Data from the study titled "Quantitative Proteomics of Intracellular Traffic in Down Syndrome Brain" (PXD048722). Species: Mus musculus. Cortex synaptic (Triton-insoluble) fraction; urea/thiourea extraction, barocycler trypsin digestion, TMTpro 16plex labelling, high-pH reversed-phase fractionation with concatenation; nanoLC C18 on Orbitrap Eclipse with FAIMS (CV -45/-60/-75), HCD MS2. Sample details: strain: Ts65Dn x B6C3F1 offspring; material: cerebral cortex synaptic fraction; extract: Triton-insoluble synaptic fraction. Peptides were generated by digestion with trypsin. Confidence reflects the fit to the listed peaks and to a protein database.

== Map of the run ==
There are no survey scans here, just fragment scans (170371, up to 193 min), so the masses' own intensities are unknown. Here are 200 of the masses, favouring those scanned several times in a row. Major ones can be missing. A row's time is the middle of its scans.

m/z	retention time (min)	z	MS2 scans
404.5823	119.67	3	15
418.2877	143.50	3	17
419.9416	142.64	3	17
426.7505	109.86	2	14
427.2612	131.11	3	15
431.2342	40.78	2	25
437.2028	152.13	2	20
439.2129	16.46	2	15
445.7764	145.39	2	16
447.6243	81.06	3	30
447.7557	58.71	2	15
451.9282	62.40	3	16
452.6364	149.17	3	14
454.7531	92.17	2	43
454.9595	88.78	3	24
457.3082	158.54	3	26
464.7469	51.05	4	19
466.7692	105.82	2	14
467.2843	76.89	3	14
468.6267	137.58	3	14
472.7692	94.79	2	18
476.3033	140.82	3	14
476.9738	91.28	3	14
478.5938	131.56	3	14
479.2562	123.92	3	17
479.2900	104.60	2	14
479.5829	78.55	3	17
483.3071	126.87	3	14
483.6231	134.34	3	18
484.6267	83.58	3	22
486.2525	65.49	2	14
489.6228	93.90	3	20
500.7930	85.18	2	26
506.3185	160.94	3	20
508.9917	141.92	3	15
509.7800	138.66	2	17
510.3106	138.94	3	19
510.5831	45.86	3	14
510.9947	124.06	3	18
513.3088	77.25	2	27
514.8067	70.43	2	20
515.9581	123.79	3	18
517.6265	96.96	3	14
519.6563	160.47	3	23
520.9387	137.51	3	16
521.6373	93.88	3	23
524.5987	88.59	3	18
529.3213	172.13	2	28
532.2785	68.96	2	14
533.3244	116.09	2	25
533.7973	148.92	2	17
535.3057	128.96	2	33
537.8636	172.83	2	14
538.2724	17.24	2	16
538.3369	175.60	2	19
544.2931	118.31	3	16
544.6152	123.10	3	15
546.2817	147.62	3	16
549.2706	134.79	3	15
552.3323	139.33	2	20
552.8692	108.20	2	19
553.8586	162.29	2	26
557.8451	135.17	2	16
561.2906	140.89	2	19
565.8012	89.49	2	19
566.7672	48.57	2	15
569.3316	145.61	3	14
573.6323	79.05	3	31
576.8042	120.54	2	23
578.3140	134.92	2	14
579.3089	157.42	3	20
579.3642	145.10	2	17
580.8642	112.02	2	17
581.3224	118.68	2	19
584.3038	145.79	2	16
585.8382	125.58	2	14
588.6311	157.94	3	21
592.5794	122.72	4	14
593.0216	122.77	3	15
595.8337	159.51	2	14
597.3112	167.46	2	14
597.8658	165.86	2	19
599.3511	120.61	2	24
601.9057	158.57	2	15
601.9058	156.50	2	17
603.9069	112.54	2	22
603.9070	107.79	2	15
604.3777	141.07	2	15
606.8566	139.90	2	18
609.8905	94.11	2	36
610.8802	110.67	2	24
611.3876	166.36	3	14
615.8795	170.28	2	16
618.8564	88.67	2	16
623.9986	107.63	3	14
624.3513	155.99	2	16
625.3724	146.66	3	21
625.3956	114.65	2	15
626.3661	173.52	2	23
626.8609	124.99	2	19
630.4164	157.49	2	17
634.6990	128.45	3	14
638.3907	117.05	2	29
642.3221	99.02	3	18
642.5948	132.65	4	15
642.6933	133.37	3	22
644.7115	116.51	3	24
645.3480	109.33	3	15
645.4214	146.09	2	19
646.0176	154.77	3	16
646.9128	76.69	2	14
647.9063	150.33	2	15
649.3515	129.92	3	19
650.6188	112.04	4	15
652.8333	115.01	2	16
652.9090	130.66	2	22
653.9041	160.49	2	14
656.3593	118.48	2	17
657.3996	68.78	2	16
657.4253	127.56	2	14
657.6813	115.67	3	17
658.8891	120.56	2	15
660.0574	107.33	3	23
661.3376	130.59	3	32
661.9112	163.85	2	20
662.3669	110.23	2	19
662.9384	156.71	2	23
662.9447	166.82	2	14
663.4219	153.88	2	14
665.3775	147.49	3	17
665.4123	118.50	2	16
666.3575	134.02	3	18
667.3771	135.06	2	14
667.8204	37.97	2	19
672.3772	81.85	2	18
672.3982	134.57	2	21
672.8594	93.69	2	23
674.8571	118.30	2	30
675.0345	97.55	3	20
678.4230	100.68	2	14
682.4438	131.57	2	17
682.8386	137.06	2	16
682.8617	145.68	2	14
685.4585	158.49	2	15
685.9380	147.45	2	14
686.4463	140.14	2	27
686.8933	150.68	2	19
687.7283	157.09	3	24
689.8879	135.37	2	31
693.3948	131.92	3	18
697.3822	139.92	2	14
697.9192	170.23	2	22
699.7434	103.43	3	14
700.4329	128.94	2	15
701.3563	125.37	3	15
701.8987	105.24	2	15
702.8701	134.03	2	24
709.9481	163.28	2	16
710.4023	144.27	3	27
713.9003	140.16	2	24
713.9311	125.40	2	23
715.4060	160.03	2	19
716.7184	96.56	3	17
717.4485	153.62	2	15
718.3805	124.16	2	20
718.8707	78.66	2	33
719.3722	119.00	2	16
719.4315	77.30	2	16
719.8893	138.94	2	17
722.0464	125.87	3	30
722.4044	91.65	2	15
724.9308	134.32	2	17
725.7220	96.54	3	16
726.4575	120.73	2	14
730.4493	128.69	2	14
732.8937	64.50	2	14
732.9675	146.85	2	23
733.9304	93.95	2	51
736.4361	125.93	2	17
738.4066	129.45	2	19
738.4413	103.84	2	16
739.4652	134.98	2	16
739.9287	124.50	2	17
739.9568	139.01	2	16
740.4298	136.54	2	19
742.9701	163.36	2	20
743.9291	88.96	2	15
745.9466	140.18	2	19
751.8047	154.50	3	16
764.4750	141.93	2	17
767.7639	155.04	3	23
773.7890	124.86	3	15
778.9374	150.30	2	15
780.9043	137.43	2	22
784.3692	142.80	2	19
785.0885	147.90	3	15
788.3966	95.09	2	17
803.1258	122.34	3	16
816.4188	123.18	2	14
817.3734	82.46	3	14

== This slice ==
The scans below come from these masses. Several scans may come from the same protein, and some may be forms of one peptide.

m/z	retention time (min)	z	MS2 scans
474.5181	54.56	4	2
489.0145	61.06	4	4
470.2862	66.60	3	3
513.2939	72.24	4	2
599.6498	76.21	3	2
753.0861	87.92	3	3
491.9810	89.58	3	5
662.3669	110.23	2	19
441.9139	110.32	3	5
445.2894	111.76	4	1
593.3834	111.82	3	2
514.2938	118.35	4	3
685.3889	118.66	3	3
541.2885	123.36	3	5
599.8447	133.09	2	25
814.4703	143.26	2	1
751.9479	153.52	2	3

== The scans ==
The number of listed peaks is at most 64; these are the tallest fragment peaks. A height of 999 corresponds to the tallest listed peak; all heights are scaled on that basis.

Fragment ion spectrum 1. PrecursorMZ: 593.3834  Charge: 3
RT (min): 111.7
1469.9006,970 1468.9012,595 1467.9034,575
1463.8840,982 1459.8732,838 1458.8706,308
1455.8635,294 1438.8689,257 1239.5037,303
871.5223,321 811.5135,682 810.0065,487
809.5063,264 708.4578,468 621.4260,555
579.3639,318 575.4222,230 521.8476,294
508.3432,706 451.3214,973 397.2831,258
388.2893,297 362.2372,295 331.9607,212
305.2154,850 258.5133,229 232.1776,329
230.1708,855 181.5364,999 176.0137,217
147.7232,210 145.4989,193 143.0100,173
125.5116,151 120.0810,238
Candidates:
1. (+304.21)-GK(+304.21)LYSLGK(+304.21) 99%
Fragment ions: intact tag 305.2154; b1 362.2372; y1 451.3214; y2 508.3432; b5^2+ 579.3639; y3 621.4260; y4 708.4578; y5 871.5223

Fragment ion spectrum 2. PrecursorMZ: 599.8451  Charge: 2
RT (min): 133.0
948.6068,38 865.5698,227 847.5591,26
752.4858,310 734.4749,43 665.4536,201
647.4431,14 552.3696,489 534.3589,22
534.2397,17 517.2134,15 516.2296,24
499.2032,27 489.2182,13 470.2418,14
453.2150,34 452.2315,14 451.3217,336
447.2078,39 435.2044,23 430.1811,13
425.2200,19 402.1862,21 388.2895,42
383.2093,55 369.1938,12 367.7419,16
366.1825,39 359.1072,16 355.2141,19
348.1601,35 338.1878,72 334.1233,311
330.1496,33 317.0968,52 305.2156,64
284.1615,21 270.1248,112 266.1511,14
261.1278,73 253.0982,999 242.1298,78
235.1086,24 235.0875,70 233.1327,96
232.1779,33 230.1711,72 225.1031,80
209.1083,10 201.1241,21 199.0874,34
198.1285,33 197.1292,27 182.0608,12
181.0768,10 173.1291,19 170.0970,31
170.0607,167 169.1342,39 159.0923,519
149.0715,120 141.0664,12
Candidates:
1. WM(+15.99)LSLTK(+304.21) 99%
Fragment ions: W immonium 159.0923; int. LS-CO 173.1291; int. LS 201.1241; int. M(+15.99)L-CO 233.1327; int. M(+15.99)L 261.1278; b2-CH4SO 270.1248; intact tag 305.2156; int. M(+15.99)LS-H2O 330.1496; b2 334.1233; int. M(+15.99)LS 348.1601; y4-H2O^2+ 367.7419; b3-CH4SO 383.2093; b3 447.2078; y1 451.3217; b4-CH4SO 470.2418; b4-H2O 516.2296; b4 534.2397; y2-H2O 534.3589; y2 552.3696; y3-H2O 647.4431; y3 665.4536; y4-H2O 734.4749; y4 752.4858; y5-H2O 847.5591; y5 865.5698; y6-CH4SO 948.6068

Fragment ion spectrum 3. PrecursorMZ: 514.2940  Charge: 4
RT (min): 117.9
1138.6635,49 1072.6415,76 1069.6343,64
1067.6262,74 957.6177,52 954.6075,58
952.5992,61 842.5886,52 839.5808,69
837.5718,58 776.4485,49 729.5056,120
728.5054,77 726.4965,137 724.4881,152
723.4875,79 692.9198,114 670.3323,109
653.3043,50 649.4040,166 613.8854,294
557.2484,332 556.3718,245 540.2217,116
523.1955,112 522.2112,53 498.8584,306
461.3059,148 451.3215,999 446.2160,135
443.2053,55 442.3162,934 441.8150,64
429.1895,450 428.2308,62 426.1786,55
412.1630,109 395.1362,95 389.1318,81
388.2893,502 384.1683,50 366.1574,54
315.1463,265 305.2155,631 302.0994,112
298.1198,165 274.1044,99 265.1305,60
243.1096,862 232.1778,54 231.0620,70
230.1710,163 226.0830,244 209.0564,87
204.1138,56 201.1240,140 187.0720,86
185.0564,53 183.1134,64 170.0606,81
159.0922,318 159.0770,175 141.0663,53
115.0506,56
Candidates:
1. NQWQLSADDLK(+304.21)K(+304.21) 99%
Fragment ions: int. SA-H2O 141.0663; int. SA 159.0770; W immonium 159.0922; int. LS-H2O 183.1134; int. AD 187.0720; int. LS 201.1240; b2-NH3 226.0830; int. DD 231.0620; b2 243.1096; int. SAD 274.1044; int. ADD 302.0994; intact tag 305.2155; int. QW 315.1463; int. SADD 389.1318; b3-NH3 412.1630; int. WQL 428.2308; b3 429.1895; y2^2+ 442.3162; int. QWQ 443.2053; y1 451.3215; y3^2+ 498.8584; b4-NH3 540.2217; y4^2+ 556.3718; b4 557.2484; y5^2+ 613.8854; y6^2+ 649.4040; b5-NH3 653.3043; b5 670.3323; y7^2+ 692.9198; int. DDLK(+304.21) 776.4485

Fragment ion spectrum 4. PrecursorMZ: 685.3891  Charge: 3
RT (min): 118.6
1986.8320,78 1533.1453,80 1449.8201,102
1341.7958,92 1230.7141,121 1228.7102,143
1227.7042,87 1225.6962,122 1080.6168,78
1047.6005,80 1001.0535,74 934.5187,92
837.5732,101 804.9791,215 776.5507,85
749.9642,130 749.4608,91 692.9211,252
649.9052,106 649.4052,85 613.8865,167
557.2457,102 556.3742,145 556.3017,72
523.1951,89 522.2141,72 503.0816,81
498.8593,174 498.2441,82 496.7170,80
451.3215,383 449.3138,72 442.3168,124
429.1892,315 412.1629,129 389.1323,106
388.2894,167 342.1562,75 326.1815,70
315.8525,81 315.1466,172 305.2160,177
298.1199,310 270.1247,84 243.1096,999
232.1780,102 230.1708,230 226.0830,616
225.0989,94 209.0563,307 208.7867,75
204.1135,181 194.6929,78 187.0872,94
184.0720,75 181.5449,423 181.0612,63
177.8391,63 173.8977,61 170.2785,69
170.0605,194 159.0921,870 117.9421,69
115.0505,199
Same neutral mass as scan 3, at another charge. The peaks in common include that scan's b4, y1, y2^2+, y3^2+, y4^2+, y5^2+, y6^2+ and y7^2+.
Candidates:
1. NQWQLSADDLK(+304.21)K(+304.21) 99%
Fragment ions: W immonium 159.0921; b2-H2O 225.0989; b2-NH3 226.0830; b2 243.1096; intact tag 305.2160; int. QW 315.1466; int. SADD 389.1323; b3-NH3 412.1629; b3 429.1892; y2^2+ 442.3168; y1 451.3215; y3^2+ 498.8593; y4^2+ 556.3742; b4 557.2457; y5^2+ 613.8865; y6^2+ 649.4052; y6^2+ 13C 649.9052; y7^2+ 692.9211; y8^2+ 749.4608; y8^2+ 13C 749.9642; y9-NH3^2+ 804.9791

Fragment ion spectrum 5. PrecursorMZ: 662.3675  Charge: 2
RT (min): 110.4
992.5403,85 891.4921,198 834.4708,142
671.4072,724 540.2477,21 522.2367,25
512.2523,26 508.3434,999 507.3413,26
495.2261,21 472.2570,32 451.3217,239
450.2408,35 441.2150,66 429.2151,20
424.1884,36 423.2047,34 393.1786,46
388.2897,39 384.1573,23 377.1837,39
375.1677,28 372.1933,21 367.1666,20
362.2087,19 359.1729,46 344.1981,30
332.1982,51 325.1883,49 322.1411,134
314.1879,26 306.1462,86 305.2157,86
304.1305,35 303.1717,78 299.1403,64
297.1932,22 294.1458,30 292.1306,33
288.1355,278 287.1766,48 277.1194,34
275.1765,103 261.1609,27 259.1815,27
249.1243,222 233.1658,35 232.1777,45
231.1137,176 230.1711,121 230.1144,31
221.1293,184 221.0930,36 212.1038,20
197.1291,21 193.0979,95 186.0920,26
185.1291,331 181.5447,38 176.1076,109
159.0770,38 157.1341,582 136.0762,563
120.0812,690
Candidates:
1. AIFTGYYGK(+304.21) 99%
Fragment ions: F immonium 120.0812; Y immonium 136.0762; a2 157.1341; int. TG 159.0770; b2 185.1291; int. GY-CO 193.0979; int. GY 221.0930; int. FT-CO 221.1293; int. FT-H2O 231.1137; int. IF-CO 233.1658; int. FT 249.1243; int. IF 261.1609; int. FTG-H2O 288.1355; int. TGY-H2O 304.1305; intact tag 305.2157; int. FTG 306.1462; b3-H2O 314.1879; int. TGY 322.1411; b3 332.1982; int. IFT-H2O 344.1981; int. IFT 362.2087; int. GYY 384.1573; y1 451.3217; b5-H2O 472.2570; y2 508.3434; y3 671.4072; y4 834.4708; y5 891.4921; y6 992.5403

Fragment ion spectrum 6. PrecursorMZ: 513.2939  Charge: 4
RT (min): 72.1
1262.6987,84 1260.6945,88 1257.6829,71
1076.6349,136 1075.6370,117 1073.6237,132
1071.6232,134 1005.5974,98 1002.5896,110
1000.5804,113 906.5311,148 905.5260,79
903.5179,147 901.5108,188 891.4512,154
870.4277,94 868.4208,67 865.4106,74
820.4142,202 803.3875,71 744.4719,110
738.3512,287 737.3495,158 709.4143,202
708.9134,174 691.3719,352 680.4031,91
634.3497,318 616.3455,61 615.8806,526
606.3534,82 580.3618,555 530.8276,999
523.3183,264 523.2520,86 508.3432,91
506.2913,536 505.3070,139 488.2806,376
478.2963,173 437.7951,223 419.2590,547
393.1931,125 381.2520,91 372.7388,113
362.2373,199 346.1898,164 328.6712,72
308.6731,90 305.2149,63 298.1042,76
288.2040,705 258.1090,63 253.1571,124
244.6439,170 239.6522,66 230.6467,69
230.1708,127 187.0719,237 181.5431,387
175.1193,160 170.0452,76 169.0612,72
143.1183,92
Candidates:
1. (+304.21)-GGSQGEAVGELPRGK(+304.21) 99%
Fragment ions: int. GE-H2O 169.0612; int. GE 187.0719; int. GEA 258.1090; intact tag 305.2149; b1 362.2373; y4-NH3^2+ 372.7388; y4^2+ 381.2520; b2 419.2590; y5^2+ 437.7951; a3 478.2963; b3-H2O 488.2806; b3 506.2913; y2 508.3432; y7^2+ 530.8276; y8^2+ 580.3618; a4 606.3534; y9^2+ 615.8806; b4-H2O 616.3455; b4 634.3497; y10^2+ 680.4031; b5 691.3719; y11^2+ 708.9134; y11^2+ 13C 709.4143; y4-NH3 744.4719; b6-NH3 803.3875; b6 820.4142; b7 891.4512

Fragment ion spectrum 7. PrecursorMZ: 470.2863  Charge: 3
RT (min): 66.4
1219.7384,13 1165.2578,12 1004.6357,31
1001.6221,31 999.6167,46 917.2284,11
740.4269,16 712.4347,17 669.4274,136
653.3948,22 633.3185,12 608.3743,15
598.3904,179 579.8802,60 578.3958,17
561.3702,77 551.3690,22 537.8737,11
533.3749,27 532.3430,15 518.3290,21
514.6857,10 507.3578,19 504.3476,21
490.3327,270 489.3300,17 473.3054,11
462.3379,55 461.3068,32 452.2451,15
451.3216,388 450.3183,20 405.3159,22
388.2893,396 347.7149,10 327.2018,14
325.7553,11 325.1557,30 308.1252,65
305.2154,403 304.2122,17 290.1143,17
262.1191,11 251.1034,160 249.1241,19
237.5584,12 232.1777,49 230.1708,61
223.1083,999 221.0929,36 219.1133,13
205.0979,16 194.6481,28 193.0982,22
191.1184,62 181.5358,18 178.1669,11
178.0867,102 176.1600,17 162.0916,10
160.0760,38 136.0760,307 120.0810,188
Candidates:
1. SYGK(+304.21)AFK(+304.21) 98%
Fragment ions: F immonium 120.0810; Y immonium 136.0760; int. AF-CO 191.1184; int. YG-CO 193.0982; int. AF 219.1133; int. YG 221.0929; a2 223.1083; b2 251.1034; b3-H2O 290.1143; intact tag 305.2154; b3 308.1252; y1 451.3216; int. GK(+304.21)-CO 462.3379; int. GK(+304.21) 490.3327; int. K(+304.21)A 504.3476; y4^2+ 551.3690; int. GK(+304.21)A 561.3702; y5^2+ 579.8802; y2 598.3904; int. YGK(+304.21) 653.3948; y3 669.4274; a4 712.4347; b4 740.4269

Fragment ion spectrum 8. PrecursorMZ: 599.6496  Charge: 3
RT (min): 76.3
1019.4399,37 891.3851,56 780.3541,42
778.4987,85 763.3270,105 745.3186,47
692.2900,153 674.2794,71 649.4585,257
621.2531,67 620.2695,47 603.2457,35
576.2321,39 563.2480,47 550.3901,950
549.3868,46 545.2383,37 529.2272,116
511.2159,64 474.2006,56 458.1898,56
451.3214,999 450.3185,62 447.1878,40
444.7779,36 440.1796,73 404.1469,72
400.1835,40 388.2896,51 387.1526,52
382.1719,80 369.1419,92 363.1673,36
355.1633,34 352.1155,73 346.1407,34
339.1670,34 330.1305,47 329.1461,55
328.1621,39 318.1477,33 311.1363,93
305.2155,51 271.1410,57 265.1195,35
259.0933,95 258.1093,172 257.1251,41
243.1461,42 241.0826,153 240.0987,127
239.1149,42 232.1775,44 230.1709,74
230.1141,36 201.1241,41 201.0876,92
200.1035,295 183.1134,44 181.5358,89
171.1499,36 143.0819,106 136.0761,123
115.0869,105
Candidates:
1. AAGAEEYAQQEVVK(+304.21) 99%
Fragment ions: a2 115.0869; Y immonium 136.0761; b2 143.0819; b3 200.1035; int. AE 201.0876; int. QE-CO 230.1141; int. QE-H2O 240.0987; int. EE-H2O 241.0826; a4 243.1461; int. QQ 257.1251; int. QE 258.1093; int. EE 259.0933; b4 271.1410; intact tag 305.2155; int. AQQ 328.1621; int. AGAE 329.1461; int. AEE 330.1305; int. YAQ 363.1673; b5-H2O 382.1719; int. GAEE 387.1526; b5 400.1835; y5-H2O^2+ 444.7779; y1 451.3214; b6-H2O 511.2159; b6 529.2272; y2 550.3901; y3 649.4585; b7-H2O 674.2794; b7 692.2900; b8-H2O 745.3186; b8 763.3270; y4 778.4987; b9 891.3851; b10 1019.4399

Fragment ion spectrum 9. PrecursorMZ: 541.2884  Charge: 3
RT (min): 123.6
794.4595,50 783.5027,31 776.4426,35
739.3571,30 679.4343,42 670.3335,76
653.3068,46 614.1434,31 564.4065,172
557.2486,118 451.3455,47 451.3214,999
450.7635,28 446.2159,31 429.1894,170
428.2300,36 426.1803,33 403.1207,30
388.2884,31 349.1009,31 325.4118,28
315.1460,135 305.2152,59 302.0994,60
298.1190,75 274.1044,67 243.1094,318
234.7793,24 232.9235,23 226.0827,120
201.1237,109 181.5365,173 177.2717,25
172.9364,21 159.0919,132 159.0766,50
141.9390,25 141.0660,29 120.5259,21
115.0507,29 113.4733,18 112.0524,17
Compared with scan 4, this peptide measures about 432.30 Da lighter. The peaks in common include that scan's b2, b3, b4 and y1.
Candidates:
1. NQWQLSADDLK(+304.21) 99%
Fragment ions: int. SA-H2O 141.0660; int. SA 159.0766; W immonium 159.0919; int. LS 201.1237; b2-NH3 226.0827; b2 243.1094; int. SAD 274.1044; int. ADD 302.0994; intact tag 305.2152; int. QW 315.1460; int. WQL 428.2300; b3 429.1894; y1 451.3214; b4 557.2486; y2 564.4065; b5-NH3 653.3068; b5 670.3335; y3 679.4343; b6-H2O 739.3571; y4-H2O 776.4426; y4 794.4595

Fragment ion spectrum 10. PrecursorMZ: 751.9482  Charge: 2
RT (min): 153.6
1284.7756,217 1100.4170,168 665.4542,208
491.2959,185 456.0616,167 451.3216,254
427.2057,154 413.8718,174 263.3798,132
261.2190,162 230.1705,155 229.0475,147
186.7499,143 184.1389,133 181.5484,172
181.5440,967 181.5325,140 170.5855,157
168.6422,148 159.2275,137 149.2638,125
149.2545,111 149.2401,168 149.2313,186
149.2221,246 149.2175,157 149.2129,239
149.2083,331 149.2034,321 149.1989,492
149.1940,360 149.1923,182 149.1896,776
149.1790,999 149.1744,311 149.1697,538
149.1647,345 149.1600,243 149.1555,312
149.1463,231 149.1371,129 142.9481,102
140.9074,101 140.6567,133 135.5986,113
Candidates:
1. (+304.21)-WM(+15.99)LSLTK(+304.21) 90%
Fragment ions: y1 451.3216; b1 491.2959; y3 665.4542

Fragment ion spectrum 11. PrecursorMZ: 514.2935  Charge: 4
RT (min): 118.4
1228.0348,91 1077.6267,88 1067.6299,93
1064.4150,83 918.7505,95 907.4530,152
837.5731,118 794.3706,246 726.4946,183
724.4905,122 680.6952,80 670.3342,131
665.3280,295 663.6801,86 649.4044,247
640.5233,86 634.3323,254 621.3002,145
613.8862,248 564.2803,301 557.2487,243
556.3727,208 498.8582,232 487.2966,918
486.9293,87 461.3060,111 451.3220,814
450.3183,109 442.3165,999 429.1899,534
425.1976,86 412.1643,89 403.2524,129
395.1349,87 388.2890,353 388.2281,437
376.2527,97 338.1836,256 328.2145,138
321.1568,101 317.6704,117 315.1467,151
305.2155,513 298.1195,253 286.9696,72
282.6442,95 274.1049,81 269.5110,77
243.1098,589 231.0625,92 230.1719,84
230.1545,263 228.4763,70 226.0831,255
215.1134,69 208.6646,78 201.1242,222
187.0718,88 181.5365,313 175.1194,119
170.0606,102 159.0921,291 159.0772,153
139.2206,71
The same neutral mass as scan 4, at another charge and at about the same time. The peaks in common include that scan's b3, b4, y1, y2^2+, y3^2+, y4^2+, y5^2+ and y6^2+.
Candidates:
1. NQWQLSADDLK(+304.21)K(+304.21) 99%
Fragment ions: W immonium 159.0921; a2 215.1134; b2-NH3 226.0831; b2 243.1098; int. SAD 274.1049; intact tag 305.2155; b3-NH3 412.1643; b3 429.1899; y2^2+ 442.3165; y1 451.3220; y3^2+ 498.8582; y4^2+ 556.3727; b4 557.2487; y5^2+ 613.8862; y6^2+ 649.4044; b5 670.3342

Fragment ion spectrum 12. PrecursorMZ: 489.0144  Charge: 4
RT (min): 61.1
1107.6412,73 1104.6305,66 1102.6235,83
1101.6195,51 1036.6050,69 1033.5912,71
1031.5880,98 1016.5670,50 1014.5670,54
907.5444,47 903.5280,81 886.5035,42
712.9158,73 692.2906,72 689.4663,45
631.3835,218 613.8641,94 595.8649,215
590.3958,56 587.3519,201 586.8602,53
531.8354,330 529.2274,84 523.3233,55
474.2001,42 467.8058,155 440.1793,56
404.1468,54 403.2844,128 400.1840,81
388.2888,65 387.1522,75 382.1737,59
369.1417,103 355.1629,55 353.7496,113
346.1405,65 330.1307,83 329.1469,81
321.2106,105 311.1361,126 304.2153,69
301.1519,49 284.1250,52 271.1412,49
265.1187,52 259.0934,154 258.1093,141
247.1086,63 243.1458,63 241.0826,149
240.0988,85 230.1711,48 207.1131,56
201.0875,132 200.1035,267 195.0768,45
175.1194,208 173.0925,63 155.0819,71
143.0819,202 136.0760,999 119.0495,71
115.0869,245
Relative to scan 8, the neutral mass is about 156.10 Da heavier. The peaks in common include that scan's b2, b3, b4, b5, b6 and b7.
Candidates:
1. AAGAEEYAQQEVVK(+304.21)R 99%
Fragment ions: a2 115.0869; Y immonium 136.0760; b2 143.0819; int. AE-CO 173.0925; y1 175.1194; b3 200.1035; int. AE 201.0875; int. QE-H2O 240.0988; int. EE-H2O 241.0826; a4 243.1458; int. QE 258.1093; int. EE 259.0934; b4 271.1412; y2^2+ 304.2153; int. AGAE 329.1469; int. AEE 330.1307; y3^2+ 353.7496; b5-H2O 382.1737; int. GAEE 387.1522; b5 400.1840; y4^2+ 403.2844; y5^2+ 467.8058; y6-NH3^2+ 523.3233; b6 529.2274; y6^2+ 531.8354; y7-H2O^2+ 586.8602; y7-NH3^2+ 587.3519; y2-NH3 590.3958; y7^2+ 595.8649; y8^2+ 631.3835; y3-NH3 689.4663; b7 692.2906; y9^2+ 712.9158

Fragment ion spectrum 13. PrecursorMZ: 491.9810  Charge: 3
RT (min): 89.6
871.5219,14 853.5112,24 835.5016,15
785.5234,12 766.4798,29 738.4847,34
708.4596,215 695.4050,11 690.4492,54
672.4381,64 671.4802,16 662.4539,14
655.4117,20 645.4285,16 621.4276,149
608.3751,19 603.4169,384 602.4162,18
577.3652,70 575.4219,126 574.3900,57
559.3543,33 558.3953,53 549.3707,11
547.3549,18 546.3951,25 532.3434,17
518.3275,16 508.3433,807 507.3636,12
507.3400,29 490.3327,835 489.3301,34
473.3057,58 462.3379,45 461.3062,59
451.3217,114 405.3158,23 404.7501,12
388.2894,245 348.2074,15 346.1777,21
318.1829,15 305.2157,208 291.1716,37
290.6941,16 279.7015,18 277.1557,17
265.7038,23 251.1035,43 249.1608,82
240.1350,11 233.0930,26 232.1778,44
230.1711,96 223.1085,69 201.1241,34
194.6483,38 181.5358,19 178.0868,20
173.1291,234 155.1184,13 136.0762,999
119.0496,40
Against scan 1, the neutral mass is about 304.21 Da lighter. Shared peaks include that scan's y1, y2, y3, y4 and y5.
Candidates:
1. GK(+304.21)LYSLGK(+304.21) 99%
Fragment ions: Y immonium 136.0762; int. SL-CO 173.1291; int. SL 201.1241; int. YS-CO 223.1085; int. YS-H2O 233.0930; int. LY-CO 249.1608; int. YS 251.1035; int. LY 277.1557; intact tag 305.2157; y1 451.3217; a2 462.3379; b2-NH3 473.3057; b2 490.3327; y2 508.3433; int. K(+304.21)L 546.3951; a3 575.4219; b3 603.4169; y3 621.4276; y4-H2O 690.4492; y4 708.4596; a4 738.4847; b4 766.4798; b5-H2O 835.5016; b5 853.5112; y5 871.5219

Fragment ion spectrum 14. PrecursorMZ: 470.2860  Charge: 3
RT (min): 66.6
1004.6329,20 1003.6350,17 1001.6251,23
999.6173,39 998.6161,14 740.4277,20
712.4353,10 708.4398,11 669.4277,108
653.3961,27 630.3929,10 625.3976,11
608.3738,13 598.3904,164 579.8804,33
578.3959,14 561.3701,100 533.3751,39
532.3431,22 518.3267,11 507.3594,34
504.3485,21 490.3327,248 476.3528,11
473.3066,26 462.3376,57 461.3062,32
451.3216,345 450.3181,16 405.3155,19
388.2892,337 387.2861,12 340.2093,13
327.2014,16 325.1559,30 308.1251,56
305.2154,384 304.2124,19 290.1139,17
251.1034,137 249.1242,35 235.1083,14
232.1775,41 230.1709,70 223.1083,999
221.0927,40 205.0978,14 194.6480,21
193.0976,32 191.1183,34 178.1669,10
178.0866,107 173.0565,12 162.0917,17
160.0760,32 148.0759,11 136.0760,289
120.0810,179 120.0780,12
Same precursor as scan 7 and at about the same time. Recurring here: scan 7's b2, b3, b4, y1, y2, y3 and y5^2+.
Candidates:
1. SYGK(+304.21)AFK(+304.21) 95%
Fragment ions: F immonium 120.0810; Y immonium 136.0760; int. YG-CO 193.0976; int. YG 221.0927; a2 223.1083; b2 251.1034; b3-H2O 290.1139; intact tag 305.2154; b3 308.1251; y1 451.3216; int. GK(+304.21)-CO 462.3376; int. K(+304.21)A-CO 476.3528; int. GK(+304.21) 490.3327; int. K(+304.21)A 504.3485; int. GK(+304.21)A 561.3701; y5^2+ 579.8804; y2 598.3904; int. YGK(+304.21) 653.3961; y3 669.4277; int. GK(+304.21)AF 708.4398; a4 712.4353; b4 740.4277

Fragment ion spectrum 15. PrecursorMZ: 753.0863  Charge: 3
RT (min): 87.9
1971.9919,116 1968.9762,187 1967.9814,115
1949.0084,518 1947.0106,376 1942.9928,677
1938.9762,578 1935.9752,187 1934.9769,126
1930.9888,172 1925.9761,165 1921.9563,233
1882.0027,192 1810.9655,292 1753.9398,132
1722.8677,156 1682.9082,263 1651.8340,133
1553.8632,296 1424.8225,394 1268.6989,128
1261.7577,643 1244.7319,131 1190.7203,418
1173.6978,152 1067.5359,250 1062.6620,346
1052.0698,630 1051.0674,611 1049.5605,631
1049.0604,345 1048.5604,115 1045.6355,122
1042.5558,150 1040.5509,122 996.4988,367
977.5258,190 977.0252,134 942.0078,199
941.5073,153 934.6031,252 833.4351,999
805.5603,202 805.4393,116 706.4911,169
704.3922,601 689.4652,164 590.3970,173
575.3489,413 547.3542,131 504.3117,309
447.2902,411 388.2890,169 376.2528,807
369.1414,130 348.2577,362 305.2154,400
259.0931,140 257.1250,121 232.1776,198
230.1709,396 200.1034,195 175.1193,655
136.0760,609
Compared with scan 12, this peptide measures about 304.21 Da heavier. Recurring here: scan 12's y1. Moved by the same mass: that scan's b2 to 447.2902, b3 to 504.3117, b4 to 575.3489, b5 to 704.3922, b6 to 833.4351.
Candidates:
1. (+304.21)-AAGAEEYAQQEVVK(+304.21)R 99%
Fragment ions: Y immonium 136.0760; y1 175.1193; int. AQ 200.1034; int. QQ 257.1250; int. EE 259.0931; intact tag 305.2154; a1 348.2577; b1 376.2528; b2 447.2902; b3 504.3117; a4 547.3542; b4 575.3489; y2-NH3 590.3970; y3-NH3 689.4652; b5 704.3922; y3 706.4911; a6 805.4393; y4 805.5603; b6 833.4351; y5 934.6031; y14^2+ 941.5073; y14^2+ 13C 942.0078; b7 996.4988; y6-NH3 1045.6355; y6 1062.6620; b8 1067.5359; y7-NH3 1173.6978; y7 1190.7203; y8-NH3 1244.7319; y8 1261.7577; y9 1424.8225; y10 1553.8632; y11 1682.9082; y12 1753.9398; y13 1810.9655; y14 1882.0027

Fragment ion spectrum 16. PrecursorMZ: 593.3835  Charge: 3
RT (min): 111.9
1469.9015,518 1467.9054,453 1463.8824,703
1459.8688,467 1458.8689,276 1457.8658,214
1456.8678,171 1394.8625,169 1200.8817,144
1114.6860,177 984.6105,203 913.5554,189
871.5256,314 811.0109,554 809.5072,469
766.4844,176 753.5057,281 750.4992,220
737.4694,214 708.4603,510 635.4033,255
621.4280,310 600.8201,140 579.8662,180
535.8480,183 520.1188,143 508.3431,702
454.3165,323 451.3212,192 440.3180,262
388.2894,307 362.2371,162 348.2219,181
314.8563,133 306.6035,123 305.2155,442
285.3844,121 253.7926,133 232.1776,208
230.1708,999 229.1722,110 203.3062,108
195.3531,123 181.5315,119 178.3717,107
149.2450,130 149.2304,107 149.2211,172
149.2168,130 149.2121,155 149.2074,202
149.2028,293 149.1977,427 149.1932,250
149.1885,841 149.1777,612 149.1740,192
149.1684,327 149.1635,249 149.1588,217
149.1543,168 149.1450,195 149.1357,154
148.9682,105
Same precursor as scan 1 and at about the same time. The peaks in common include scan 1's b1, y1, y2, y3, y4 and y5.
Candidates:
1. (+304.21)-GK(+304.21)LYSLGK(+304.21) 99%
Fragment ions: intact tag 305.2155; b1 362.2371; y1 451.3212; b3^2+ 454.3165; y2 508.3431; b4^2+ 535.8480; y3 621.4280; y4 708.4603; y5 871.5256; y6 984.6105

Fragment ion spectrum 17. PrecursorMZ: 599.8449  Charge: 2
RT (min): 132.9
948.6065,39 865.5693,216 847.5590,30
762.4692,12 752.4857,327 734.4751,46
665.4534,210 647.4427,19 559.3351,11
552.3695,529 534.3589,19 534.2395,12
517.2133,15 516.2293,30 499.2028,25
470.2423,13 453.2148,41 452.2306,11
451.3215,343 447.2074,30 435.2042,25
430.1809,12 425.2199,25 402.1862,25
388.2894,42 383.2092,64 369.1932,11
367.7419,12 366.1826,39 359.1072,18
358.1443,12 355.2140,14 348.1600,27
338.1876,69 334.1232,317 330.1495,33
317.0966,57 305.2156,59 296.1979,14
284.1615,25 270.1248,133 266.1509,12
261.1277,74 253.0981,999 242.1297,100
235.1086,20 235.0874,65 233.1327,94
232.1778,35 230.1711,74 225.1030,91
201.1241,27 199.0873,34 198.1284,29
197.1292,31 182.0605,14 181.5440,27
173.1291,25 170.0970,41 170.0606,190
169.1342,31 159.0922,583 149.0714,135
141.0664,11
The same precursor as scan 2 and at about the same time. The peaks in common include that scan's b2, b3, b4, y1, y2, y3, y4 and y5.
Candidates:
1. WM(+15.99)LSLTK(+304.21) 99%
Fragment ions: W immonium 159.0922; int. LS-CO 173.1291; int. LS 201.1241; int. M(+15.99)L-CO 233.1327; int. M(+15.99)L 261.1277; b2-CH4SO 270.1248; intact tag 305.2156; int. M(+15.99)LS-H2O 330.1495; b2 334.1232; int. M(+15.99)LS 348.1600; y4-H2O^2+ 367.7419; b3-CH4SO 383.2092; b3 447.2074; y1 451.3215; b4-CH4SO 470.2423; b4-H2O 516.2293; b4 534.2395; y2-H2O 534.3589; y2 552.3695; y3-H2O 647.4427; y3 665.4534; y4-H2O 734.4751; y4 752.4857; y5-H2O 847.5590; y5 865.5693; y6-CH4SO 948.6065

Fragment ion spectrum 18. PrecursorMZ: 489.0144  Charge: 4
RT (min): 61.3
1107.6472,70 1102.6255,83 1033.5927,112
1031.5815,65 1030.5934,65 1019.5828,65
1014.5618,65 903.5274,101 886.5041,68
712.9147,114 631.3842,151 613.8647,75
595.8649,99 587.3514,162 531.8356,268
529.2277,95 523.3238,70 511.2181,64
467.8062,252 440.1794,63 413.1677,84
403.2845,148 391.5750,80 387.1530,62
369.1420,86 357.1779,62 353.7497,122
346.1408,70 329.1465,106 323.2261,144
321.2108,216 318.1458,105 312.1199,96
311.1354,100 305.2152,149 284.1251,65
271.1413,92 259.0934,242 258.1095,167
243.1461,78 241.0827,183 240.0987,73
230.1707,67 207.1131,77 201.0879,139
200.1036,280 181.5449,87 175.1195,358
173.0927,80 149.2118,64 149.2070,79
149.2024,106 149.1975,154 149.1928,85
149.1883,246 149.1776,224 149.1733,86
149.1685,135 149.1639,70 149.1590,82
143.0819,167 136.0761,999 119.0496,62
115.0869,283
The same precursor as scan 12 and at about the same time. Shared peaks include that scan's y1, y3^2+, y4^2+, y5^2+, y6^2+, y7^2+, y8^2+ and y9^2+.
Candidates:
1. AAGAEEYAQQEVVK(+304.21)R 99%
Fragment ions: a2 115.0869; Y immonium 136.0761; b2 143.0819; int. AE-CO 173.0927; y1 175.1195; b3 200.1036; int. AE 201.0879; int. QE-H2O 240.0987; int. EE-H2O 241.0827; a4 243.1461; int. QE 258.1095; int. EE 259.0934; b4 271.1413; intact tag 305.2152; int. AGAE 329.1465; y3^2+ 353.7497; int. QEV 357.1779; int. GAEE 387.1530; y4^2+ 403.2845; y5^2+ 467.8062; b6-H2O 511.2181; y6-NH3^2+ 523.3238; b6 529.2277; y6^2+ 531.8356; y7-NH3^2+ 587.3514; y7^2+ 595.8649; y8^2+ 631.3842; y9^2+ 712.9147

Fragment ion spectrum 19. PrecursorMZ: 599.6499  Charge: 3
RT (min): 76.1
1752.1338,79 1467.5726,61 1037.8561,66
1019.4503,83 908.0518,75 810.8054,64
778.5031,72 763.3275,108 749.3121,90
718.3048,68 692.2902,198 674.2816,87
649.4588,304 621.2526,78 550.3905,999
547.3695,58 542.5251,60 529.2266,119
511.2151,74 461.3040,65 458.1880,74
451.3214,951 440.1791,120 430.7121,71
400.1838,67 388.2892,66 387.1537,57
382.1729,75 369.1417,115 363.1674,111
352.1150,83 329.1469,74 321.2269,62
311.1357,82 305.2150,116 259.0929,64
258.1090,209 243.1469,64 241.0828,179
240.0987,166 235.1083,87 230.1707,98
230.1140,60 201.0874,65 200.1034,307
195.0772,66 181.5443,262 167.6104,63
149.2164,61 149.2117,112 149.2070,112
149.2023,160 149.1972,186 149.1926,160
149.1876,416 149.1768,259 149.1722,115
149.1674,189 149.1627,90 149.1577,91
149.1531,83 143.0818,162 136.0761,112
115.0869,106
The same precursor as scan 8 and at about the same time. Recurring here: scan 8's b6, b7, b8, b10, y1, y2, y3 and y4.
Candidates:
1. AAGAEEYAQQEVVK(+304.21) 98%
Fragment ions: a2 115.0869; Y immonium 136.0761; b2 143.0818; b3 200.1034; int. AE 201.0874; int. QE-CO 230.1140; int. YA 235.1083; int. QE-H2O 240.0987; int. EE-H2O 241.0828; int. QE 258.1090; int. EE 259.0929; intact tag 305.2150; int. AGAE 329.1469; int. YAQ 363.1674; b5-H2O 382.1729; int. GAEE 387.1537; b5 400.1838; y1 451.3214; b6-H2O 511.2151; b6 529.2266; y2 550.3905; y3 649.4588; b7-H2O 674.2816; b7 692.2902; b8 763.3275; y4 778.5031; b10 1019.4503

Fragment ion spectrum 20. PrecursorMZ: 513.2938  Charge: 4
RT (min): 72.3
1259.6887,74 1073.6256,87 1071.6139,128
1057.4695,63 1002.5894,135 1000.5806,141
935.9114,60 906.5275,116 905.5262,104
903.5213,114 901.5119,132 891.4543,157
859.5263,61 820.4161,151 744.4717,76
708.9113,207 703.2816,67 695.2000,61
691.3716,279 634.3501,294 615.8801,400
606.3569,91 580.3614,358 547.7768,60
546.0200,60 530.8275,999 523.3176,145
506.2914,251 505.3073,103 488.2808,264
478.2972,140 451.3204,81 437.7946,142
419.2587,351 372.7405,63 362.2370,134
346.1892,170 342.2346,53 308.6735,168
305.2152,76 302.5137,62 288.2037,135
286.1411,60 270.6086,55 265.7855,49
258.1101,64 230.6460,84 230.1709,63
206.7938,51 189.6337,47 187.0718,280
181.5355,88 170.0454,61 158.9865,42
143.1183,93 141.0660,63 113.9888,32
The same precursor as scan 6 and at about the same time. Recurring here: that scan's b5, b6, b7, y5^2+, y7^2+, y8^2+, y9^2+ and y11^2+.
Candidates:
1. (+304.21)-GGSQGEAVGELPRGK(+304.21) 99%
Fragment ions: int. GE 187.0718; int. GEA 258.1101; int. VGE 286.1411; intact tag 305.2152; b1 362.2370; y4-NH3^2+ 372.7405; b2 419.2587; y5^2+ 437.7946; y1 451.3204; a3 478.2972; b3-H2O 488.2808; b3 506.2914; y7^2+ 530.8275; y8^2+ 580.3614; a4 606.3569; y9^2+ 615.8801; b4 634.3501; b5 691.3716; y11^2+ 708.9113; y4-NH3 744.4717; b6 820.4161; b7 891.4543

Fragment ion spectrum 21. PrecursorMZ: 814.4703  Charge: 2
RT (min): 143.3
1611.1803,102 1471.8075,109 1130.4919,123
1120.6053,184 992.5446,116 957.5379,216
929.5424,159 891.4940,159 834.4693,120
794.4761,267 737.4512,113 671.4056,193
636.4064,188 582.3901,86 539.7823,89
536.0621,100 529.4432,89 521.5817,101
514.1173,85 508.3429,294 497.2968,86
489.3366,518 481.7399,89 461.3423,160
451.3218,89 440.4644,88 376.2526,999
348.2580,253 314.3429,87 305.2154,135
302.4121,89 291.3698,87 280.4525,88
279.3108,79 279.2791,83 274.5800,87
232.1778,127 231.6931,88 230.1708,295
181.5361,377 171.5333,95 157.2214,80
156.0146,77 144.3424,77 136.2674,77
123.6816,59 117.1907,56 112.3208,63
Relative to scan 5, this peptide measures about 304.21 Da heavier. Recurring here: that scan's y1, y2, y3, y4, y5 and y6. Shifted by that mass: scan 5's b2 to 489.3366, b3 to 636.4064.
Candidates:
1. (+304.21)-AIFTGYYGK(+304.21) 99%
Fragment ions: intact tag 305.2154; a1 348.2580; b1 376.2526; y1 451.3218; a2 461.3423; b2 489.3366; y2 508.3429; b3 636.4064; y3 671.4056; b4 737.4512; b5 794.4761; y4 834.4693; y5 891.4940; a6 929.5424; b6 957.5379; y6 992.5446; b7 1120.6053

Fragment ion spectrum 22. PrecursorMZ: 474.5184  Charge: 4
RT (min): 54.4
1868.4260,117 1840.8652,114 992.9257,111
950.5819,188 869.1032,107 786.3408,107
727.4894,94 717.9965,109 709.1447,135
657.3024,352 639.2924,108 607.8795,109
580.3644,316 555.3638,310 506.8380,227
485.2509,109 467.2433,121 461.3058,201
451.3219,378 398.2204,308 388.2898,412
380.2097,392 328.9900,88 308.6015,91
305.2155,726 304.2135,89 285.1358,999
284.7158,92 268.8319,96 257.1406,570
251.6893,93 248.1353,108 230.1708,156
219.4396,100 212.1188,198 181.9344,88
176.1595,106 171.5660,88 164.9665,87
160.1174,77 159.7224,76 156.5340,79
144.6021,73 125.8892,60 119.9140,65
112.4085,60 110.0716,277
Candidates:
1. HFISGDEPK(+304.21)EK(+304.21) 99%
Fragment ions: H immonium 110.0716; a2 257.1406; b2 285.1358; intact tag 305.2155; b3-H2O 380.2097; b3 398.2204; y1 451.3219; b4-H2O 467.2433; b4 485.2509; y3^2+ 506.8380; y4^2+ 555.3638; y2 580.3644; b6-H2O 639.2924; b6 657.3024; b7 786.3408

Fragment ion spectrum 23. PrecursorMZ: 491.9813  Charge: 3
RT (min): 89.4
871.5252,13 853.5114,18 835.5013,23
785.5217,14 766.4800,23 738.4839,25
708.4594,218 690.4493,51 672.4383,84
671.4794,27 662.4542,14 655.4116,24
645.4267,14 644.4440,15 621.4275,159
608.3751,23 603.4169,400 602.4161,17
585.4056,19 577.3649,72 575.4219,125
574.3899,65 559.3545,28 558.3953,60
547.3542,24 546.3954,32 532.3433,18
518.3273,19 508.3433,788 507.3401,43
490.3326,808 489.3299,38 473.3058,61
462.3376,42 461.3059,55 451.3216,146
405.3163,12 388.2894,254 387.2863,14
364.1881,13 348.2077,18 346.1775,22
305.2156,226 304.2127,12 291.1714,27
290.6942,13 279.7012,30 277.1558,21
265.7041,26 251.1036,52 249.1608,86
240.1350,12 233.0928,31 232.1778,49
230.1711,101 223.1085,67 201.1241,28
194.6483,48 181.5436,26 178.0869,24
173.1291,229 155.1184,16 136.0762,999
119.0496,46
Same precursor as scan 13 and at about the same time. Shared peaks include that scan's b3, b4, b5, y1, y2, y3, y4 and y5.
Candidates:
1. GK(+304.21)LYSLGK(+304.21) 99%
Fragment ions: Y immonium 136.0762; int. SL-CO 173.1291; int. SL 201.1241; int. YS-CO 223.1085; int. YS-H2O 233.0928; int. LY-CO 249.1608; int. YS 251.1036; int. LY 277.1558; intact tag 305.2156; int. LYS-H2O 346.1775; int. LYS 364.1881; y1 451.3216; a2 462.3376; b2-NH3 473.3058; b2 490.3326; y2 508.3433; int. K(+304.21)L 546.3954; a3 575.4219; b3-H2O 585.4056; b3 603.4169; y3 621.4275; y4-H2O 690.4493; y4 708.4594; a4 738.4839; b4 766.4800; b5-H2O 835.5013; b5 853.5114; y5 871.5252

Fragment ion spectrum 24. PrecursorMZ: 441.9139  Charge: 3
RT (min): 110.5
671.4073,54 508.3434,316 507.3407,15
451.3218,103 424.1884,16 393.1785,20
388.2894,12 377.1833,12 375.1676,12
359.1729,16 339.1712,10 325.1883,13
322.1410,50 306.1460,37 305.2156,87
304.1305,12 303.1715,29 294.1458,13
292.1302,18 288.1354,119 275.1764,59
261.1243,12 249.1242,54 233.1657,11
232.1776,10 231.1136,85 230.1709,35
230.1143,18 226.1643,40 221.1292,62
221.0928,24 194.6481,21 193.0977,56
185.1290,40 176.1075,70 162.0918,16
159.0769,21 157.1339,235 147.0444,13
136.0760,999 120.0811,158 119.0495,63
The same neutral mass as scan 5, in a different charge state and at about the same time. Recurring here: that scan's b2, y1, y2 and y3.
Candidates:
1. AIFTGYYGK(+304.21) 95%
Fragment ions: F immonium 120.0811; Y immonium 136.0760; a2 157.1339; int. TG 159.0769; b2 185.1290; int. GY-CO 193.0977; int. GY 221.0928; int. FT-CO 221.1292; y1^2+ 226.1643; int. FT-H2O 231.1136; int. FT 249.1242; int. FTG-H2O 288.1354; int. TGY-H2O 304.1305; intact tag 305.2156; int. FTG 306.1460; int. TGY 322.1410; y1 451.3218; y2 508.3434; y3 671.4073

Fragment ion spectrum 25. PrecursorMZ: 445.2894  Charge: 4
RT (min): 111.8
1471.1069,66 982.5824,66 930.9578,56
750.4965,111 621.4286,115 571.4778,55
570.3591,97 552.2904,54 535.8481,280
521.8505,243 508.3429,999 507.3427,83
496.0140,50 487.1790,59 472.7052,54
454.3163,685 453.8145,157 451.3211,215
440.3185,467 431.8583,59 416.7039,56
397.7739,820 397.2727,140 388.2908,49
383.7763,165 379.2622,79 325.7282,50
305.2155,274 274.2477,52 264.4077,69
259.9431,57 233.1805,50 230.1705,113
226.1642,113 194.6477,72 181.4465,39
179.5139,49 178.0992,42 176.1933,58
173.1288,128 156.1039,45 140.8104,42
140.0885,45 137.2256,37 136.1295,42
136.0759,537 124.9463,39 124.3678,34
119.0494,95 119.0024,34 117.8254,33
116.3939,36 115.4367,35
The same neutral mass as scan 1, in a different charge state and at about the same time. The peaks in common include scan 1's y1, y2 and y3.
Candidates:
1. (+304.21)-GK(+304.21)LYSLGK(+304.21) 99%
Fragment ions: Y immonium 136.0759; y1^2+ 226.1642; intact tag 305.2155; b2^2+ 397.7739; y1 451.3211; b3^2+ 454.3163; y2 508.3429; b4^2+ 535.8481; b5-H2O^2+ 570.3591; y3 621.4286

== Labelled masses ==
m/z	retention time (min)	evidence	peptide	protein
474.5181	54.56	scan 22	HFISGDEPK(+304.21)EK(+304.21)	Cnp
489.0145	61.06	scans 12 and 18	AAGAEEYAQQEVVK(+304.21)R	Cnp
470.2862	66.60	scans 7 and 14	SYGK(+304.21)AFK(+304.21)	Cnp
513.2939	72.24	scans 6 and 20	(+304.21)-GGSQGEAVGELPRGK(+304.21)	Cnp
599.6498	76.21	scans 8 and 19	AAGAEEYAQQEVVK(+304.21)	Cnp
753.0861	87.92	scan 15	(+304.21)-AAGAEEYAQQEVVK(+304.21)R	Cnp
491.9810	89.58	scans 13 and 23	GK(+304.21)LYSLGK(+304.21)	Cnp
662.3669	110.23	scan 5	AIFTGYYGK(+304.21)	Cnp
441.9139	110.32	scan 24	AIFTGYYGK(+304.21)	Cnp
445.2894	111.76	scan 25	(+304.21)-GK(+304.21)LYSLGK(+304.21)	Cnp
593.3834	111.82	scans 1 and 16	(+304.21)-GK(+304.21)LYSLGK(+304.21)	Cnp
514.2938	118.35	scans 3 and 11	NQWQLSADDLK(+304.21)K(+304.21)	Cnp
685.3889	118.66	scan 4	NQWQLSADDLK(+304.21)K(+304.21)	Cnp
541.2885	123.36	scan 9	NQWQLSADDLK(+304.21)	Cnp
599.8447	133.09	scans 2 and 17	WM(+15.99)LSLTK(+304.21)	Cnp
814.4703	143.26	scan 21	(+304.21)-AIFTGYYGK(+304.21)	Cnp
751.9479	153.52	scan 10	(+304.21)-WM(+15.99)LSLTK(+304.21)	Cnp

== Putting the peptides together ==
- Scans 1, 2, 3, 4, 5, 6, 7, 8, 9, 10, 11, 12, 13, 14, 15, 16, 17, 18, 19, 20, 21, 22, 23, 24 and 25: 10 peptides of 2',3'-cyclic-nucleotide 3'-phosphodiesterase (Cnp, P16330). These scans cover residues 164-175, 224-234, 261-282, 356-376, 379-385 and 391-399 of its 420 residues.